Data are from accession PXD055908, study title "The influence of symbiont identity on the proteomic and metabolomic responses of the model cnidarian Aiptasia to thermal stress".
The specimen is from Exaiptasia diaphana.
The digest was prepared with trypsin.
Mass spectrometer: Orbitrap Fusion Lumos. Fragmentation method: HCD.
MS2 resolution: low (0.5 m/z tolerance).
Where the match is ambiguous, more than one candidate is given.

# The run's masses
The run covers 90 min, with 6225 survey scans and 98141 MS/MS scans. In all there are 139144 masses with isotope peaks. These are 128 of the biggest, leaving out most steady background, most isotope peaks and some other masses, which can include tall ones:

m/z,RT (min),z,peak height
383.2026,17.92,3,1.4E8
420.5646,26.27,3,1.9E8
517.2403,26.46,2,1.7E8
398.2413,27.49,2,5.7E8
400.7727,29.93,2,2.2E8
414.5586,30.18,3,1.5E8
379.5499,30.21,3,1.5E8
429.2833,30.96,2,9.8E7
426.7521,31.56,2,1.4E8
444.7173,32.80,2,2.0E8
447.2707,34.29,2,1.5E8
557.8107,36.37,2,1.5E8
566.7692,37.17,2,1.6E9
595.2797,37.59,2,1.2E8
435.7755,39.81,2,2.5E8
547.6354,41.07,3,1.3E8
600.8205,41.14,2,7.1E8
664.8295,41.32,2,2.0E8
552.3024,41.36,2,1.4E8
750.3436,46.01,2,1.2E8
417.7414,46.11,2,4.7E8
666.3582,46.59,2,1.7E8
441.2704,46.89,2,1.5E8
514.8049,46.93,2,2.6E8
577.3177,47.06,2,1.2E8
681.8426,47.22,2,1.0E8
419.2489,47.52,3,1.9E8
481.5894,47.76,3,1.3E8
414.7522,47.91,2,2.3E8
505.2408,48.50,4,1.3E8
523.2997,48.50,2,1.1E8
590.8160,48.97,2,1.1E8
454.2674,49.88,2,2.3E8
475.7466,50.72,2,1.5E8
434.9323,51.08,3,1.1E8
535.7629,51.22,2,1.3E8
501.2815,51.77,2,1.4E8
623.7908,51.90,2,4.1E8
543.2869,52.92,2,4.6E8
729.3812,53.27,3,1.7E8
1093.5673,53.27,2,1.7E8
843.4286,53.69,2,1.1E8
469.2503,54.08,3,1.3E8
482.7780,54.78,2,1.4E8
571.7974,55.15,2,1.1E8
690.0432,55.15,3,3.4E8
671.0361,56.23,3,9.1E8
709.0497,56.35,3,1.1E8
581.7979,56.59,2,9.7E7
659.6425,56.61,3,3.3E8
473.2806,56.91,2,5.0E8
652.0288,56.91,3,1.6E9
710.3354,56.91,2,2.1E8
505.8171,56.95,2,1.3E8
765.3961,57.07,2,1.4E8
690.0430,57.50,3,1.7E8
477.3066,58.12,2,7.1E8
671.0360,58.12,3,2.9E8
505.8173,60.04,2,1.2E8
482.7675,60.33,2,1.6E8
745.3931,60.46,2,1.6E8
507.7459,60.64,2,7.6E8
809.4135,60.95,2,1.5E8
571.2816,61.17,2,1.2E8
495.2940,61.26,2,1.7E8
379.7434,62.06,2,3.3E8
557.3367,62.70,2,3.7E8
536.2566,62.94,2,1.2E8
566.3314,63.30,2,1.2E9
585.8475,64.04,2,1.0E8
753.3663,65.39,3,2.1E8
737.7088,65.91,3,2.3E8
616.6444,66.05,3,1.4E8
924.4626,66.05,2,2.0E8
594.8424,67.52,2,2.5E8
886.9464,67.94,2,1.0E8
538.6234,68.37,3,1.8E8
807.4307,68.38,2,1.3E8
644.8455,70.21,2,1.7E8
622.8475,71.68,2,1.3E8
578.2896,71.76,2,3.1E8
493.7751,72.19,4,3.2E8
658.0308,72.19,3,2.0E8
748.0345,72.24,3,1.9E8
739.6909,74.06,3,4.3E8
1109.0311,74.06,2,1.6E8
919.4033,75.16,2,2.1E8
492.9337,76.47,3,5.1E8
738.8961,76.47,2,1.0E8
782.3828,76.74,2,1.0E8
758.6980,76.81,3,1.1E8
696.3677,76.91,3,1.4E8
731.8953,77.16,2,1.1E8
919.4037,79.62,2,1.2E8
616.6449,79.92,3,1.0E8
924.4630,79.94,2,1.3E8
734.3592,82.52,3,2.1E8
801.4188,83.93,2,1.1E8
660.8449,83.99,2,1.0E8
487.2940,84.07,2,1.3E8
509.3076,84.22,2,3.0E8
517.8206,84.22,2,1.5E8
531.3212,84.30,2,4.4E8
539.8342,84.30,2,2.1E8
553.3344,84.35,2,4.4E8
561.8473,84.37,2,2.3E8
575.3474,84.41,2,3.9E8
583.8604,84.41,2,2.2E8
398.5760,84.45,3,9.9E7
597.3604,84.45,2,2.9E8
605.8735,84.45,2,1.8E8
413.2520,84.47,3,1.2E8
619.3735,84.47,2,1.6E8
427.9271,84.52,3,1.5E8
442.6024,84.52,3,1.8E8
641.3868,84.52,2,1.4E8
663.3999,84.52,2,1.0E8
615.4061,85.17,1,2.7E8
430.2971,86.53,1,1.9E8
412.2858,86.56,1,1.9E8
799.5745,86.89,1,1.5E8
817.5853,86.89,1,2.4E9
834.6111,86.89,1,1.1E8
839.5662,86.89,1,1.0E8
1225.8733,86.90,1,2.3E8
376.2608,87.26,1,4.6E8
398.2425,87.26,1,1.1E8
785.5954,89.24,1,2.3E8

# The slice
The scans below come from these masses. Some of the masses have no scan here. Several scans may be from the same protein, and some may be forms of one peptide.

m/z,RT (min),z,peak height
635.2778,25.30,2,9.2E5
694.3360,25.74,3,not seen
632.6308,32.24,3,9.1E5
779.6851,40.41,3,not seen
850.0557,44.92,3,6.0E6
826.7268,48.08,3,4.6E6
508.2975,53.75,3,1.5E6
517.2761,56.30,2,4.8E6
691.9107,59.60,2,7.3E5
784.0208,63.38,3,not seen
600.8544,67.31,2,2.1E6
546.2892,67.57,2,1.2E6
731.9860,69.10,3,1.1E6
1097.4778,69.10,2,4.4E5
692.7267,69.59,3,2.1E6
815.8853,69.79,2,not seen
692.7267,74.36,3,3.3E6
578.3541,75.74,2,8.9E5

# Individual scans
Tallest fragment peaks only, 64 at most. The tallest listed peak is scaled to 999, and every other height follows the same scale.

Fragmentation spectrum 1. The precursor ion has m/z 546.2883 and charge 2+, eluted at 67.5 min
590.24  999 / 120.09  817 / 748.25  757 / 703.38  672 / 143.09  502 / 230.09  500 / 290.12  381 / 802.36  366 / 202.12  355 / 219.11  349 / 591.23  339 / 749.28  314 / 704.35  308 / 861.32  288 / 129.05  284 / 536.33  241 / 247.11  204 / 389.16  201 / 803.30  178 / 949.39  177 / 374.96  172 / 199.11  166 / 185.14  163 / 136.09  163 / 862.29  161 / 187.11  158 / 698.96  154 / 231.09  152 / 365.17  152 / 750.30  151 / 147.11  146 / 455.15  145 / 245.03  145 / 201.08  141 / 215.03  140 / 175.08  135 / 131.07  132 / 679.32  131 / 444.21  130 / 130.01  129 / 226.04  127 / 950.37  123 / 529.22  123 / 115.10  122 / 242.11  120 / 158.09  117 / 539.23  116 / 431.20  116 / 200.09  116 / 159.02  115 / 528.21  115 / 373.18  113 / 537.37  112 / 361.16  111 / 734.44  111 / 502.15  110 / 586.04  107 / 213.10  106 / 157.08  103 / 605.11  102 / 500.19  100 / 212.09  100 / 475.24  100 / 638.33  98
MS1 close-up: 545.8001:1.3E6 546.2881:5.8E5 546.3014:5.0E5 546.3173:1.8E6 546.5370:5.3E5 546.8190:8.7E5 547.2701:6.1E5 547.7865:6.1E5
Peak identities: -
Rank 1: no peptide assigned

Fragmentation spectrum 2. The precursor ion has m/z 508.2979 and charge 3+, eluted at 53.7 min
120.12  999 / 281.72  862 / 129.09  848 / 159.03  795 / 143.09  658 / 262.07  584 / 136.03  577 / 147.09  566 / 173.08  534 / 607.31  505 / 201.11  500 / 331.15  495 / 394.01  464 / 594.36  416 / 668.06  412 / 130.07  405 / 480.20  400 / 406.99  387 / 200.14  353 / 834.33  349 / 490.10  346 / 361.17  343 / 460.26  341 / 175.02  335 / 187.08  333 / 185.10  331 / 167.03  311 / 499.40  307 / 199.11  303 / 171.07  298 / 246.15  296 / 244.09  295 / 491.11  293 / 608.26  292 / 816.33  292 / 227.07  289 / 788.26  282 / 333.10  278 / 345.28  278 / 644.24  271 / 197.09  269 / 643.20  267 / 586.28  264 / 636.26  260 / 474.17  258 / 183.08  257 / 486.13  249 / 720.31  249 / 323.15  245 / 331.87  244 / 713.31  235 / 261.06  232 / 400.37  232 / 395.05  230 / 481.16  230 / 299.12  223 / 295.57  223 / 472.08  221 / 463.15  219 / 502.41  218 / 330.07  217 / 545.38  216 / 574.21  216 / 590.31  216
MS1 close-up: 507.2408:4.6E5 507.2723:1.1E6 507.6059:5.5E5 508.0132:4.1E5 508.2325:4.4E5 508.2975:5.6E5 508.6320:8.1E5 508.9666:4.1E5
Peak identities:
147.09 y1+
262.07 y2+
361.17 y3+
460.26 y4+
607.31 y5+
720.31 y6+
834.33 y7+
323.15 b2+
246.15 b4++
590.31 b5+
345.28 b6++
129.09 y1-H2O+
244.09 y2-H2O+
474.17 b4-NH3+
167.03 a1+
502.41 parent-H2O+++
120.12 imm. F
Rank 1: H[Carbamidomethyl]KAPVVNIFVVDK
Chance of being right: 50%
Next best: [Carbamidomethyl]-HKAPVVNIFVVDK 15%; HK[Carbamidomethyl]APVVNIFVVDK 5%

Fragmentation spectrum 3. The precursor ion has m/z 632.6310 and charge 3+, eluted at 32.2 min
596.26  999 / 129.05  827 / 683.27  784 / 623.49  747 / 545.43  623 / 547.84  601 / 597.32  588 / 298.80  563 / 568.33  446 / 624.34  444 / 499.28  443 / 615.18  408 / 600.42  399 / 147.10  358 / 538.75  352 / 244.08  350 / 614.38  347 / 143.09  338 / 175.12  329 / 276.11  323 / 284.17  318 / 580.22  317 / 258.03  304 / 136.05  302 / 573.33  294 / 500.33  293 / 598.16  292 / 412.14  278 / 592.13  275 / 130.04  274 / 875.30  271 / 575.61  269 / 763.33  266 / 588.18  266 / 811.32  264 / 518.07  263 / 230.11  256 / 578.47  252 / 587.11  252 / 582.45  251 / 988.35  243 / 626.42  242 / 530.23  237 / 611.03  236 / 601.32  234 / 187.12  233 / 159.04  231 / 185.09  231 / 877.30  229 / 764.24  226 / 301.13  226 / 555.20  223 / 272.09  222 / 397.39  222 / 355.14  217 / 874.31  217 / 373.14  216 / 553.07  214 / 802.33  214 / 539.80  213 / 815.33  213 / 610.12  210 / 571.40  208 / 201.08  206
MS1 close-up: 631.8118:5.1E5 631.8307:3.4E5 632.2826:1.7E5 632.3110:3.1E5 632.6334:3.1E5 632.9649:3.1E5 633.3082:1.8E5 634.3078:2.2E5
Peak identities:
175.12 y1+
499.28 y4+
596.26 y5+
298.80 y5++
683.27 y6+
811.32 y7+
547.84 y10++
187.12 b2+
373.14 b4+
573.33 b6+
802.33 b9+
582.45 y11-H2O++
355.14 b4-H2O+
555.20 b6-H2O+
159.04 a2+
Rank 1: EGEGAEAASPGEQSPPVQR
Chance of being right: 99%
Next best: nothing close

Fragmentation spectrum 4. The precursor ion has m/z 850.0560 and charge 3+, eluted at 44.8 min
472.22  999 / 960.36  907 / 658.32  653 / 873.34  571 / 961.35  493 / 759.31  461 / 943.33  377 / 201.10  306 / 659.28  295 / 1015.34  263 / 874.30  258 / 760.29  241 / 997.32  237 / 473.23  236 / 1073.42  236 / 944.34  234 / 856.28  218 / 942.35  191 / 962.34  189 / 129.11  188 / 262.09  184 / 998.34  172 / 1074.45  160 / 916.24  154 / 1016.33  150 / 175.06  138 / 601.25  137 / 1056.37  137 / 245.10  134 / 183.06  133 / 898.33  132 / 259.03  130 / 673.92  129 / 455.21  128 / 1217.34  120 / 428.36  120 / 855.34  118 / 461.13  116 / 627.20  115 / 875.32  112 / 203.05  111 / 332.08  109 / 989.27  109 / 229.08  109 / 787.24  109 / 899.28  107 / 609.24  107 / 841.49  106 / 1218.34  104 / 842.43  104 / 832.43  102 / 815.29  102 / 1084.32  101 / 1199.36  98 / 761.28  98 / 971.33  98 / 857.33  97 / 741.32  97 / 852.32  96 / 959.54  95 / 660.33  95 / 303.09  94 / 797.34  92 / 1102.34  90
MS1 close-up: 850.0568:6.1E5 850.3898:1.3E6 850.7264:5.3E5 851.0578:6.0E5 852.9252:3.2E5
Peak identities:
175.06 y1+
262.09 y2+
472.22 y4+
601.25 y5+
658.32 y6+
759.31 y7+
873.34 y8+
960.36 y9+
1073.42 y10+
229.08 b2+
815.29 b7+
916.24 b8+
1015.34 b9+
1102.34 b10+
1217.34 b11+
609.24 b11++
673.92 b12++
455.21 y4-NH3+
741.32 y7-H2O+
855.34 y8-H2O+
856.28 y8-NH3+
942.35 y9-H2O+
943.33 y9-NH3+
898.33 b8-H2O+
997.32 b9-H2O+
1199.36 b11-H2O+
201.10 a2+
627.20 a6+
787.24 a7+
473.23 y4+ isotope
659.28 y6+ isotope
760.29 y7+ isotope
857.33 y8-NH3+ isotope
874.30 y8+ isotope
944.34 y9-NH3+ isotope
961.35 y9+ isotope
998.34 b9-H2O+ isotope
1016.33 b9+ isotope
1218.34 b11+ isotope
Rank 1: EVSTTHC[Carbamidomethyl]TVSDEELSNTGEPISR
Chance of being right: 99%
Next best: nothing close

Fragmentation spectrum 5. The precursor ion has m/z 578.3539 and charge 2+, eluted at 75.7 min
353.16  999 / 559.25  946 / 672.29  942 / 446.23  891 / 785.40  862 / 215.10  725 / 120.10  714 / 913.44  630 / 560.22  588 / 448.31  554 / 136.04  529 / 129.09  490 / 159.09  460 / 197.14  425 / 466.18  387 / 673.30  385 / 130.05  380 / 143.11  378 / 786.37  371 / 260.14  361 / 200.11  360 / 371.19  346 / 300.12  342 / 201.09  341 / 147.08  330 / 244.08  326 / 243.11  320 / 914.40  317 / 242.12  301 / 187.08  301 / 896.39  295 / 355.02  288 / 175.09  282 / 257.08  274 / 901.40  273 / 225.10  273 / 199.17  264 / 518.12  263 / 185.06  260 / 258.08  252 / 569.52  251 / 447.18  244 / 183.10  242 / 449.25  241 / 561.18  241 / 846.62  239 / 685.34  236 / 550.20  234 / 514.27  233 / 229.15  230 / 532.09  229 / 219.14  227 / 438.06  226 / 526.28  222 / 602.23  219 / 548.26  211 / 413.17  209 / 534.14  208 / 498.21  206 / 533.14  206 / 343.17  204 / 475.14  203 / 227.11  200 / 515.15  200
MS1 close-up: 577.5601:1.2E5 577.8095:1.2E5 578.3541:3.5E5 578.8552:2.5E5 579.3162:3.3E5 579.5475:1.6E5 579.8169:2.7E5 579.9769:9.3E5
Peak identities:
147.08 y1+
260.14 y2+
446.23 y4+
559.25 y5+
672.29 y6+
785.40 y7+
913.44 y8+
243.11 b2+
371.19 b3+
896.39 b8+
129.09 y1-H2O+
242.12 y2-H2O+
225.10 b2-H2O+
353.16 b3-H2O+
466.18 b4-H2O+
215.10 a2+
343.17 a3+
569.52 parent-H2O++
447.18 y4+ isotope
673.30 y6+ isotope
786.37 y7+ isotope
914.40 y8+ isotope
Rank 1: ELQLLIGELK
Chance of being right: 99%
Next best: nothing close

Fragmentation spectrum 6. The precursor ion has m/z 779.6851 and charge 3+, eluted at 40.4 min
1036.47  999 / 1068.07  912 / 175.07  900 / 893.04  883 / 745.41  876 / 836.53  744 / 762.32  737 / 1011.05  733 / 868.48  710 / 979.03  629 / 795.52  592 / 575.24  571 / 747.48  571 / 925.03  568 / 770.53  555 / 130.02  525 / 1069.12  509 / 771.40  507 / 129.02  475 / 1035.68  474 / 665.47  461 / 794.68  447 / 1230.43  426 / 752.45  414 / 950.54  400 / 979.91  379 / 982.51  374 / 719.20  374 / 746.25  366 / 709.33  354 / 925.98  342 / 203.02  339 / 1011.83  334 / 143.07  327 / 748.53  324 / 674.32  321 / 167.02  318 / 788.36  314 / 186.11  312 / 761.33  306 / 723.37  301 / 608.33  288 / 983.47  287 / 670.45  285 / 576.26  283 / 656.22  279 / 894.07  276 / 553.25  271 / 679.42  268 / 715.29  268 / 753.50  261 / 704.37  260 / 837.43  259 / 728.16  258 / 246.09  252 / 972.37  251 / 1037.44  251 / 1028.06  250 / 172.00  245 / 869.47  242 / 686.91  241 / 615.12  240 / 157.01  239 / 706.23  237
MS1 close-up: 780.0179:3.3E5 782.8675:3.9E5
Peak identities:
762.32 y6+
972.37 y8+
608.33 y10++
665.47 y11++
745.41 y12++
794.68 y13++
925.03 y15++
982.51 y16++
1011.05 y17++
1068.07 y18++
203.02 b2+
788.36 b14++
157.01 y1-H2O+
656.22 y11-H2O++
175.07 y1+ or a2+
674.32 y17+++ or b12-H2O++
868.48 y14++ or b15++
Rank 1: TTNGDLM[Oxidation]VC[Carbamidomethyl]NSRPLC[Carbamidomethyl]PTNDR
Chance of being right: 99%
Next best: nothing close

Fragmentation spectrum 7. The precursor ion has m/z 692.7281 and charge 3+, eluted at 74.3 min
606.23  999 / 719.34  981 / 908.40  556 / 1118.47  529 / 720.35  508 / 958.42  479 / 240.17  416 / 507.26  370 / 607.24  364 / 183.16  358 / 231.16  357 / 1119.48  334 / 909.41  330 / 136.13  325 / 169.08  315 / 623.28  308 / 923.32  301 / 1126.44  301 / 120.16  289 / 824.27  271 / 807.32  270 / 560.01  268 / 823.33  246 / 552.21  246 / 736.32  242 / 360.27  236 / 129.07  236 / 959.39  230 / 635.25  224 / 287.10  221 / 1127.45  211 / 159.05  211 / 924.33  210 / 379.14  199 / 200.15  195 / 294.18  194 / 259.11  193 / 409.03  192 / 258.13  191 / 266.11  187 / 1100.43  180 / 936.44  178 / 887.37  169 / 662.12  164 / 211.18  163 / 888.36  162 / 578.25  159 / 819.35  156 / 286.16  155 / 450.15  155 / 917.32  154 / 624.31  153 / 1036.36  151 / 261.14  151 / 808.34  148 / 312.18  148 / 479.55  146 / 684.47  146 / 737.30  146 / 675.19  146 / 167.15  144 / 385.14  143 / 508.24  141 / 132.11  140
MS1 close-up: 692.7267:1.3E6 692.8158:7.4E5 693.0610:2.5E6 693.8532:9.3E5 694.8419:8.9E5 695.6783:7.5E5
Peak identities:
261.14 y2+
552.21 y4+
623.28 y5+
312.18 y5++
736.32 y6+
807.32 y7+
908.40 y8+
1118.47 y10+
560.01 y10++
266.11 b2+
379.14 b3+
507.26 b4+
606.23 b5+
719.34 b6+
360.27 b6++
887.37 b8+
958.42 b9+
635.25 b12++
129.07 y1-H2O+
578.25 a5+
136.13 imm. Y
508.24 b4+ isotope
607.24 b5+ isotope
624.31 y5+ isotope
720.35 b6+ isotope
737.30 y6+ isotope
808.34 y7+ isotope
909.41 y8+ isotope
959.39 b9+ isotope
1119.48 y10+ isotope
Rank 1: [Carbamidomethyl]-HAIQVIPAAPITALAYQNK
Chance of being right: 45%
Next best: H[Carbamidomethyl]AIQVIPAAPITALAYQNK 30%

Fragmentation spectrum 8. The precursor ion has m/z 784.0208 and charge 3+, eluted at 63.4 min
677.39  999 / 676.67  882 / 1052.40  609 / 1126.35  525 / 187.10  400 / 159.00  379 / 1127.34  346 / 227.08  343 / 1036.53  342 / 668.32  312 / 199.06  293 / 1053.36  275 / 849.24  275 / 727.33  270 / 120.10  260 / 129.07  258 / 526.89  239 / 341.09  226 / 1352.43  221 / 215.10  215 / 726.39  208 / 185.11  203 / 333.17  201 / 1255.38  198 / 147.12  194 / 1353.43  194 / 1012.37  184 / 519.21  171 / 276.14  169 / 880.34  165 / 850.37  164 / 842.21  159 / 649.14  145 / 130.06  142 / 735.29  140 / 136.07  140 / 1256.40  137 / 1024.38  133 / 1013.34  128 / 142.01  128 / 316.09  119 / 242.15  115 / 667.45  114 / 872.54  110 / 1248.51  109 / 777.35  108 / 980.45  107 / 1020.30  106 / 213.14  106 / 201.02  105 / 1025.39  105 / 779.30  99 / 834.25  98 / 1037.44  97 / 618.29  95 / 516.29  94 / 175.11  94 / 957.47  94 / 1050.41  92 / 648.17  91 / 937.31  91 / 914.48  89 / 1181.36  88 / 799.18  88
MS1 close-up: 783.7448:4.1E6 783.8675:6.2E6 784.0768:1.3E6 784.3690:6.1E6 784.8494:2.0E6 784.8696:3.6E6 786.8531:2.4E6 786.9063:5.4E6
Peak identities:
175.11 y1+
779.30 y6+
1036.53 y9+
980.45 y17++
735.29 y19+++
1024.38 b18++
1020.30 b8-NH3+
677.39 b12-H2O++
880.34 y7+ or a7+
120.10 imm. F
136.07 imm. Y
Rank 1: FNENDC[Carbamidomethyl]QEGGYGVTSFLEKR
Chance of being right: 90%
Next best: nothing close

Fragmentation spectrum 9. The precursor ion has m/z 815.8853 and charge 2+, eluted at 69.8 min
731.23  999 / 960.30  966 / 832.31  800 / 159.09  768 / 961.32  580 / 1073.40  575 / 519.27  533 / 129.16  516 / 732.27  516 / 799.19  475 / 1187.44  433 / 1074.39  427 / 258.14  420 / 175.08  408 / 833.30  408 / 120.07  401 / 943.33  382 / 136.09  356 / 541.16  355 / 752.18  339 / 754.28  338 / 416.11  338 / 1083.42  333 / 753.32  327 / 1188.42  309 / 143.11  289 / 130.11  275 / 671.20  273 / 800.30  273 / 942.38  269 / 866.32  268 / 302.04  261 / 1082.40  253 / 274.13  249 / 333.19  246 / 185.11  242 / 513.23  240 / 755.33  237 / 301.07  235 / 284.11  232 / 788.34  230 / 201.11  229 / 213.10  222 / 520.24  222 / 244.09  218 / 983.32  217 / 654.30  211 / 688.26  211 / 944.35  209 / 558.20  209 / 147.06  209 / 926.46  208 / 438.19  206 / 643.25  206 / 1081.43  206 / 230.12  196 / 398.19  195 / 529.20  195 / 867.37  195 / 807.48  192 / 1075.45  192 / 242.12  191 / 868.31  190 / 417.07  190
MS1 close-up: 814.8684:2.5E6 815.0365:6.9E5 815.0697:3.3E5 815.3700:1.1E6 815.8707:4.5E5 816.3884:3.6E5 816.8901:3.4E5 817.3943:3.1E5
Peak identities:
175.08 y1+
333.19 y3+
519.27 y4+
731.23 y6+
832.31 y7+
960.30 y8+
1073.40 y9+
1187.44 y10+
143.11 b2+
258.14 b3+
558.20 b5+
671.20 b6+
799.19 b7+
942.38 y8-H2O+
541.16 b5-NH3+
654.30 b6-NH3+
230.12 a3+
416.11 a4+
643.25 a6+
159.09 imm. W
520.24 y4+ isotope
732.27 y6+ isotope
800.30 b7+ isotope
833.30 y7+ isotope
961.32 y8+ isotope
1074.39 y9+ isotope
1188.42 y10+ isotope
Rank 1: AADWNLQTPDWTGR
Chance of being right: 99%
Next best: nothing close

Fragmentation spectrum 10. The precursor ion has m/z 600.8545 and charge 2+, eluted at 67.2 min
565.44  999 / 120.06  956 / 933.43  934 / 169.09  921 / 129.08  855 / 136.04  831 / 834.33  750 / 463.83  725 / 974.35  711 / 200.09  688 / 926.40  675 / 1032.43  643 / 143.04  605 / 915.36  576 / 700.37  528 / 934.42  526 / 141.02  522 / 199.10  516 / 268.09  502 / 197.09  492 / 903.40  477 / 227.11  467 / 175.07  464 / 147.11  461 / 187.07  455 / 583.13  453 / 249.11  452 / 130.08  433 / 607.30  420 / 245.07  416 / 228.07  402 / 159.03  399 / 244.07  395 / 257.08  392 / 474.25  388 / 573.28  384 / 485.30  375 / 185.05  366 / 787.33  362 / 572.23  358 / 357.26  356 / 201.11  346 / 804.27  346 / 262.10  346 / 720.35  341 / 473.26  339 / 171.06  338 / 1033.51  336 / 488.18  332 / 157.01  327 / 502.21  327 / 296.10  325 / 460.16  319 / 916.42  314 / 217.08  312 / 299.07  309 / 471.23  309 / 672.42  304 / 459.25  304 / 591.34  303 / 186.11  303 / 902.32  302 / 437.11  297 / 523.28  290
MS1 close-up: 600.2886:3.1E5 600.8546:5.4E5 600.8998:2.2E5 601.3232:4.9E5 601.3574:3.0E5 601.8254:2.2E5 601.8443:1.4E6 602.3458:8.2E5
Peak identities:
147.11 y1+
262.10 y2+
460.16 y4+
607.30 y5+
720.35 y6+
834.33 y7+
933.43 y8+
1032.43 y9+
565.44 y10++
169.09 b2+
268.09 b3+
141.02 a2+
120.06 imm. F
934.42 y8+ isotope
1033.51 y9+ isotope
Rank 1: APVVNIFVVDK
Chance of being right: 99%
Next best: nothing close

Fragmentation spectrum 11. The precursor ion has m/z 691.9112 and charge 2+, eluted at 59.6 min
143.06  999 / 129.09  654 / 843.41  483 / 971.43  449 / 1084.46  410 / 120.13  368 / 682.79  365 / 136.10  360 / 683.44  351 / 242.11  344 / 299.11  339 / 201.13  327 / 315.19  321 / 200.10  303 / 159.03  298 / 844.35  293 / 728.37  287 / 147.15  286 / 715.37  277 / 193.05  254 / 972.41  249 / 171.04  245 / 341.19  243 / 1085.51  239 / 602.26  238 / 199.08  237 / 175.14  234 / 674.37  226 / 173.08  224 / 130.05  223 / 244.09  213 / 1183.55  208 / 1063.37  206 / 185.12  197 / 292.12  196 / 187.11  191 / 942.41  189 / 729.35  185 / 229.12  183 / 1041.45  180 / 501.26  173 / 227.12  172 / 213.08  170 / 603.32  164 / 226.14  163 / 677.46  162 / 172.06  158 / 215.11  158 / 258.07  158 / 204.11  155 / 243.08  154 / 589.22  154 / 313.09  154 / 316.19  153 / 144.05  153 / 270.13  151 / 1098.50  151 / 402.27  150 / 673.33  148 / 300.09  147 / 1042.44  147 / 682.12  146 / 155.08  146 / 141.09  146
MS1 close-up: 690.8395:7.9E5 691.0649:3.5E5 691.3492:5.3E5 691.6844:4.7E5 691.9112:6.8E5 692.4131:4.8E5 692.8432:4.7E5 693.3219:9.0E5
Peak identities:
175.14 y1+
402.27 y3+
501.26 y4+
602.26 y5+
715.37 y6+
843.41 y7+
971.43 y8+
1084.46 y9+
1183.55 y10+
200.10 b2+
299.11 b3+
682.79 parent-H2O++
844.35 y7+ isotope
972.41 y8+ isotope
1085.51 y9+ isotope
Rank 1: QAVIQQITVLNR
Chance of being right: 99%
Next best: nothing close

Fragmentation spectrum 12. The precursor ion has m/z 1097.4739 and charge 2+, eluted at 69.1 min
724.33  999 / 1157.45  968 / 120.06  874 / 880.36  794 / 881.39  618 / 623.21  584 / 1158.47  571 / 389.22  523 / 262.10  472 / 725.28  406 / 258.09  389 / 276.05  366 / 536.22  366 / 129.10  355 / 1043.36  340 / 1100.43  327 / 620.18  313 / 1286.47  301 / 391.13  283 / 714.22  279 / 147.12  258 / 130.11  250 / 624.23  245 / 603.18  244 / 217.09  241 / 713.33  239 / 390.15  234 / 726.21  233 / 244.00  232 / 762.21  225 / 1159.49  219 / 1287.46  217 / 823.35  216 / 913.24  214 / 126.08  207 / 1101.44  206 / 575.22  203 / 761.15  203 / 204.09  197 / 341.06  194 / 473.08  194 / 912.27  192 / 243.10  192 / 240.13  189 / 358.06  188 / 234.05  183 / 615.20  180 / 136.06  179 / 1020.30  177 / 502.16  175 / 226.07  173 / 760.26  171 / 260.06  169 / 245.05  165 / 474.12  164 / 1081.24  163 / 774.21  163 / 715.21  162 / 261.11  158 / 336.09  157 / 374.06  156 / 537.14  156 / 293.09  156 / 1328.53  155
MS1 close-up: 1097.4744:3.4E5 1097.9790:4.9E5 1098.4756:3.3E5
Peak identities:
147.12 y1+
276.05 y2+
389.22 y3+
536.22 y4+
623.21 y5+
724.33 y6+
823.35 y7+
880.36 y8+
1043.36 y9+
1100.43 y10+
1157.45 y11+
1286.47 y12+
262.10 b2+
391.13 b3+
620.18 b5+
129.10 y1-H2O+
258.09 y2-H2O+
244.00 b2-H2O+
374.06 b3-NH3+
603.18 b5-NH3+
762.21 b6-H2O+
1020.30 b8-NH3+
234.05 a2+
136.06 imm. Y
537.14 y4+ isotope
624.23 y5+ isotope
725.28 y6+ isotope
1101.44 y10+ isotope
1158.47 y11+ isotope
1287.46 y12+ isotope
Rank 1: FNENDC[Carbamidomethyl]QEGGYGVTSFLEK
Chance of being right: 99%
Next best: nothing close

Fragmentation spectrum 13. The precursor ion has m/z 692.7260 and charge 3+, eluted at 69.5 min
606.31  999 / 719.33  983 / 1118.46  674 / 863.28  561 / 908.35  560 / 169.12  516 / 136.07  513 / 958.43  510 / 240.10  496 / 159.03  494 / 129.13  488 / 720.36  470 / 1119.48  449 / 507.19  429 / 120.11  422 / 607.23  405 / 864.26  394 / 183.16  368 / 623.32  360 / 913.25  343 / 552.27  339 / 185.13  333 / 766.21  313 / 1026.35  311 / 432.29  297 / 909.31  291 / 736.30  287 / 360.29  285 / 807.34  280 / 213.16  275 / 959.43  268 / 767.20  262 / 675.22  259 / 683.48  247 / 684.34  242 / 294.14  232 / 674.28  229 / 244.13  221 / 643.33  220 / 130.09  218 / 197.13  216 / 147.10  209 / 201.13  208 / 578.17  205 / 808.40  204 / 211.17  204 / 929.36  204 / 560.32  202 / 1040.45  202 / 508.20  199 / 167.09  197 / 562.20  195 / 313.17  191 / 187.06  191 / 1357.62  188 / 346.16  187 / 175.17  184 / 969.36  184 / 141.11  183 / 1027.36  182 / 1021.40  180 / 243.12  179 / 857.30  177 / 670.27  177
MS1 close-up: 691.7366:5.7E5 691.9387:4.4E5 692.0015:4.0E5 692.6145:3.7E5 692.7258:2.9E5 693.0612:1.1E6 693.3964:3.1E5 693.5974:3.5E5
Peak identities:
147.10 y1+
552.27 y4+
623.32 y5+
736.30 y6+
807.34 y7+
908.35 y8+
1021.40 y9+
1118.46 y10+
1357.62 y13+
507.19 b4+
606.31 b5+
719.33 b6+
360.29 b6++
958.43 b9+
129.13 y1-H2O+
243.12 y2-H2O+
244.13 y2-NH3+
167.09 a1+
578.17 a5+
136.07 imm. Y
607.23 b5+ isotope
720.36 b6+ isotope
909.31 y8+ isotope
959.43 b9+ isotope
1119.48 y10+ isotope
Rank 1: [Carbamidomethyl]-HAIQVIPAAPITALAYQNK
Chance of being right: 55%
Next best: H[Carbamidomethyl]AIQVIPAAPITALAYQNK 20%

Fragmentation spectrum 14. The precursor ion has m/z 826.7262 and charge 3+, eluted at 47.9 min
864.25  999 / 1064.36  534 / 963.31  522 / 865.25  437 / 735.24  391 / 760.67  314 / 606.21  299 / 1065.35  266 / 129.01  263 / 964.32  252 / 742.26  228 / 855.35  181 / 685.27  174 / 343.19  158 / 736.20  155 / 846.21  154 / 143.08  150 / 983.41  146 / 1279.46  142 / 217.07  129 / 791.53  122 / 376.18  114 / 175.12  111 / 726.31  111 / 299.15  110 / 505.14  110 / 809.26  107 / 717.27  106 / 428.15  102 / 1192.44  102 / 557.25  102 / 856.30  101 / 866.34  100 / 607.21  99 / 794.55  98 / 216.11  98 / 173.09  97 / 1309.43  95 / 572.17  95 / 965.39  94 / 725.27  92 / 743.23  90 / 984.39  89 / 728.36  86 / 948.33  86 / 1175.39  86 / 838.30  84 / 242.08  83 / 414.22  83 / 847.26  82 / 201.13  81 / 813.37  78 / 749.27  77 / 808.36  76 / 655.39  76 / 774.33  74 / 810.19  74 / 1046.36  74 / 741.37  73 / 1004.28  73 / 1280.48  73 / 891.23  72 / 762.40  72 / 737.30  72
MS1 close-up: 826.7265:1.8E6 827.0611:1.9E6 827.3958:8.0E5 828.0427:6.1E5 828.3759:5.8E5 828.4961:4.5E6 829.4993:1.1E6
Peak identities:
175.12 y1+
376.18 y3+
505.14 y4+
606.21 y5+
735.24 y6+
864.25 y7+
963.31 y8+
1064.36 y9+
1192.44 y10+
1279.46 y11+
299.15 b3+
428.15 b4+
557.25 b5+
742.26 b7+
855.35 b8+
983.41 b9+
717.27 y6-H2O+
846.21 y7-H2O+
1046.36 y9-H2O+
1175.39 y10-NH3+
725.27 b7-NH3+
838.30 b8-NH3+
749.27 b14-H2O++
143.08 a2+
607.21 y5+ isotope
736.20 y6+ isotope
743.23 b7+ isotope
856.30 b8+ isotope
865.25 y7+ isotope
964.32 y8+ isotope
984.39 b9+ isotope
1065.35 y9+ isotope
1280.48 y11+ isotope
Rank 1: GIKEENALQSESQTVEETENSR
Chance of being right: 99%
Next best: nothing close

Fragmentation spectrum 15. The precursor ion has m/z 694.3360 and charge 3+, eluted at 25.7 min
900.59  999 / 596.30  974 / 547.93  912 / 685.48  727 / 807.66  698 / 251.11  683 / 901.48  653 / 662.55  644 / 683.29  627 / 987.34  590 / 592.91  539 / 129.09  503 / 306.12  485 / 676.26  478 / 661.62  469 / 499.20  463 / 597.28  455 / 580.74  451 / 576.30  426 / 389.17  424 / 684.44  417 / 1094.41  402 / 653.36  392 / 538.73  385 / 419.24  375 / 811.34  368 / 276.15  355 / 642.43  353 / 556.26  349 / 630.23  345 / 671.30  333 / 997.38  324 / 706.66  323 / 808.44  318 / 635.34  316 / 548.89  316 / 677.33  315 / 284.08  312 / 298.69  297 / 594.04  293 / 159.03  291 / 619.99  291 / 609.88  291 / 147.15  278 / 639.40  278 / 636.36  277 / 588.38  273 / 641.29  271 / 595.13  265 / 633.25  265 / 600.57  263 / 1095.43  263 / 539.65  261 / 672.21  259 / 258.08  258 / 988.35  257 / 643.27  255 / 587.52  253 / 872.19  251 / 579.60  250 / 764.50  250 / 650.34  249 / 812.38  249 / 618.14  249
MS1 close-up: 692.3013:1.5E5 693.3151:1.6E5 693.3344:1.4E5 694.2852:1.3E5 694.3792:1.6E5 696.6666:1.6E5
Peak identities:
499.20 y4+
596.30 y5+
298.69 y5++
683.29 y6+
811.34 y7+
997.38 y9+
1094.41 y10+
547.93 y10++
662.55 y13++
258.08 b2+
251.11 b5++
987.34 b10+
597.28 y5+ isotope
812.38 y7+ isotope
988.35 b10+ isotope
1095.43 y10+ isotope
Rank 1: KEGEGAE[Carbamidomethyl]AASPGEQSPPVQR
Chance of being right: 30%
Next best: KEGE[Carbamidomethyl]GAEAASPGEQSPPVQR 30%; KE[Carbamidomethyl]GEGAEAASPGEQSPPVQR 10%

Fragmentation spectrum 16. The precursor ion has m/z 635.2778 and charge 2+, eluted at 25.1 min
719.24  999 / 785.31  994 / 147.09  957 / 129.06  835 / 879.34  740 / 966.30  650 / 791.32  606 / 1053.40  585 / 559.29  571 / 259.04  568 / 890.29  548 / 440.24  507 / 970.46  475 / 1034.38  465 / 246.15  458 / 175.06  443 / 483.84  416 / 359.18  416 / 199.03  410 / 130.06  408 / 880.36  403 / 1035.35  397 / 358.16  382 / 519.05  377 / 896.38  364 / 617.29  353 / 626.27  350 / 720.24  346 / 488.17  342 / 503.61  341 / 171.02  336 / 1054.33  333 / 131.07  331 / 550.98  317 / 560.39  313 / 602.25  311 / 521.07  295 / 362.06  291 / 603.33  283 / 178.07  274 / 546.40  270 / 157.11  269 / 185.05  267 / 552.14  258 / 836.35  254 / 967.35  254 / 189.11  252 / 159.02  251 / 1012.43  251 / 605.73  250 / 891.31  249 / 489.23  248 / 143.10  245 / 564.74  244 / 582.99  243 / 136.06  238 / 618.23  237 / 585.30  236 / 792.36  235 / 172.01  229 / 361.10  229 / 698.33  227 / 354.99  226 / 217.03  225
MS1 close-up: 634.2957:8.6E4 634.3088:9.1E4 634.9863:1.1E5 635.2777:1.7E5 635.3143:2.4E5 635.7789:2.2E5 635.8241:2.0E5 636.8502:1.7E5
Peak identities:
147.09 y1+
246.15 y2+
359.18 y3+
488.17 y4+
559.29 y5+
719.24 y6+
879.34 y7+
440.24 y7++
966.30 y8+
483.84 y8++
1053.40 y9+
217.03 b2+
129.06 y1-H2O+
199.03 b2-H2O+
189.11 a2+
626.27 parent-H2O++
720.24 y6+ isotope
880.36 y7+ isotope
967.35 y8+ isotope
1054.33 y9+ isotope
Rank 1: ESSSC[Carbamidomethyl]C[Carbamidomethyl]AEIVK
Chance of being right: 99%
Next best: nothing close

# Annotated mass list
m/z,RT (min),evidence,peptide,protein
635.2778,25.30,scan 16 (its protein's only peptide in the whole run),ESSSC[Carbamidomethyl]C[Carbamidomethyl]AEIVK,Uncharacterized protein (A0A913XVX9) (rests on one peptide)
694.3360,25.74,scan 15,KEGEGAE[Carbamidomethyl]AASPGEQSPPVQR (only a guess),"Lethal giant larvae (A0A913X5K3), if the peptide is right"
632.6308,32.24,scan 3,EGEGAEAASPGEQSPPVQR,Lethal giant larvae (A0A913X5K3)
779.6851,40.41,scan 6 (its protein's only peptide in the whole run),TTNGDLM[Oxidation]VC[Carbamidomethyl]NSRPLC[Carbamidomethyl]PTNDR,carbonic anhydrase (A0A913XBD6) (rests on one peptide)
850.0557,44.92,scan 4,EVSTTHC[Carbamidomethyl]TVSDEELSNTGEPISR,Lethal giant larvae (A0A913X5K3)
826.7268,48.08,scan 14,GIKEENALQSESQTVEETENSR,Lethal giant larvae (A0A913X5K3)
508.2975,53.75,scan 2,H[Carbamidomethyl]KAPVVNIFVVDK (uncertain),"Lethal giant larvae (A0A913X5K3), if the peptide is right"
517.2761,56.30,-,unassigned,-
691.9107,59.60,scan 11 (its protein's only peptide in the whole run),QAVIQQITVLNR,Argininosuccinate lyase C-terminal domain-containing protein (A0A913XSU9) (rests on one peptide)
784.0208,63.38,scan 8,FNENDC[Carbamidomethyl]QEGGYGVTSFLEKR,Uncharacterized protein (A0A913YQ50)
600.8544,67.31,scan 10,APVVNIFVVDK,Lethal giant larvae (A0A913X5K3)
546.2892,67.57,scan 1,unassigned,-
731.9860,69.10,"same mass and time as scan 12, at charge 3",FNENDC[Carbamidomethyl]QEGGYGVTSFLEK,Uncharacterized protein (A0A913YQ50)
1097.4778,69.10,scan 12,FNENDC[Carbamidomethyl]QEGGYGVTSFLEK,Uncharacterized protein (A0A913YQ50)
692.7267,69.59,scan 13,[Carbamidomethyl]-HAIQVIPAAPITALAYQNK (uncertain),"Lethal giant larvae (A0A913X5K3), if the peptide is right"
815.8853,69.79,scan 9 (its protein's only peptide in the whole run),AADWNLQTPDWTGR,NECAP PHear domain-containing protein (A0A913X818) (rests on one peptide)
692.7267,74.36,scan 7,[Carbamidomethyl]-HAIQVIPAAPITALAYQNK (only a guess),"Lethal giant larvae (A0A913X5K3), if the peptide is right"
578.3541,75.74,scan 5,ELQLLIGELK,Uncharacterized protein (A0A913XZ32)

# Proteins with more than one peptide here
- Scans 3, 4, 10 and 14: 4 peptides of Lethal giant larvae (A0A913X5K3). These scans cover residues 611-633, 665-683, 758-768 and 1062-1083 of its 1181 residues. Scans 2, 7, 13 and 15 may belong here too.
- Scans 8 and 12: 2 peptides of Uncharacterized protein (A0A913YQ50). These scans cover residues 129-148 of its 157 residues.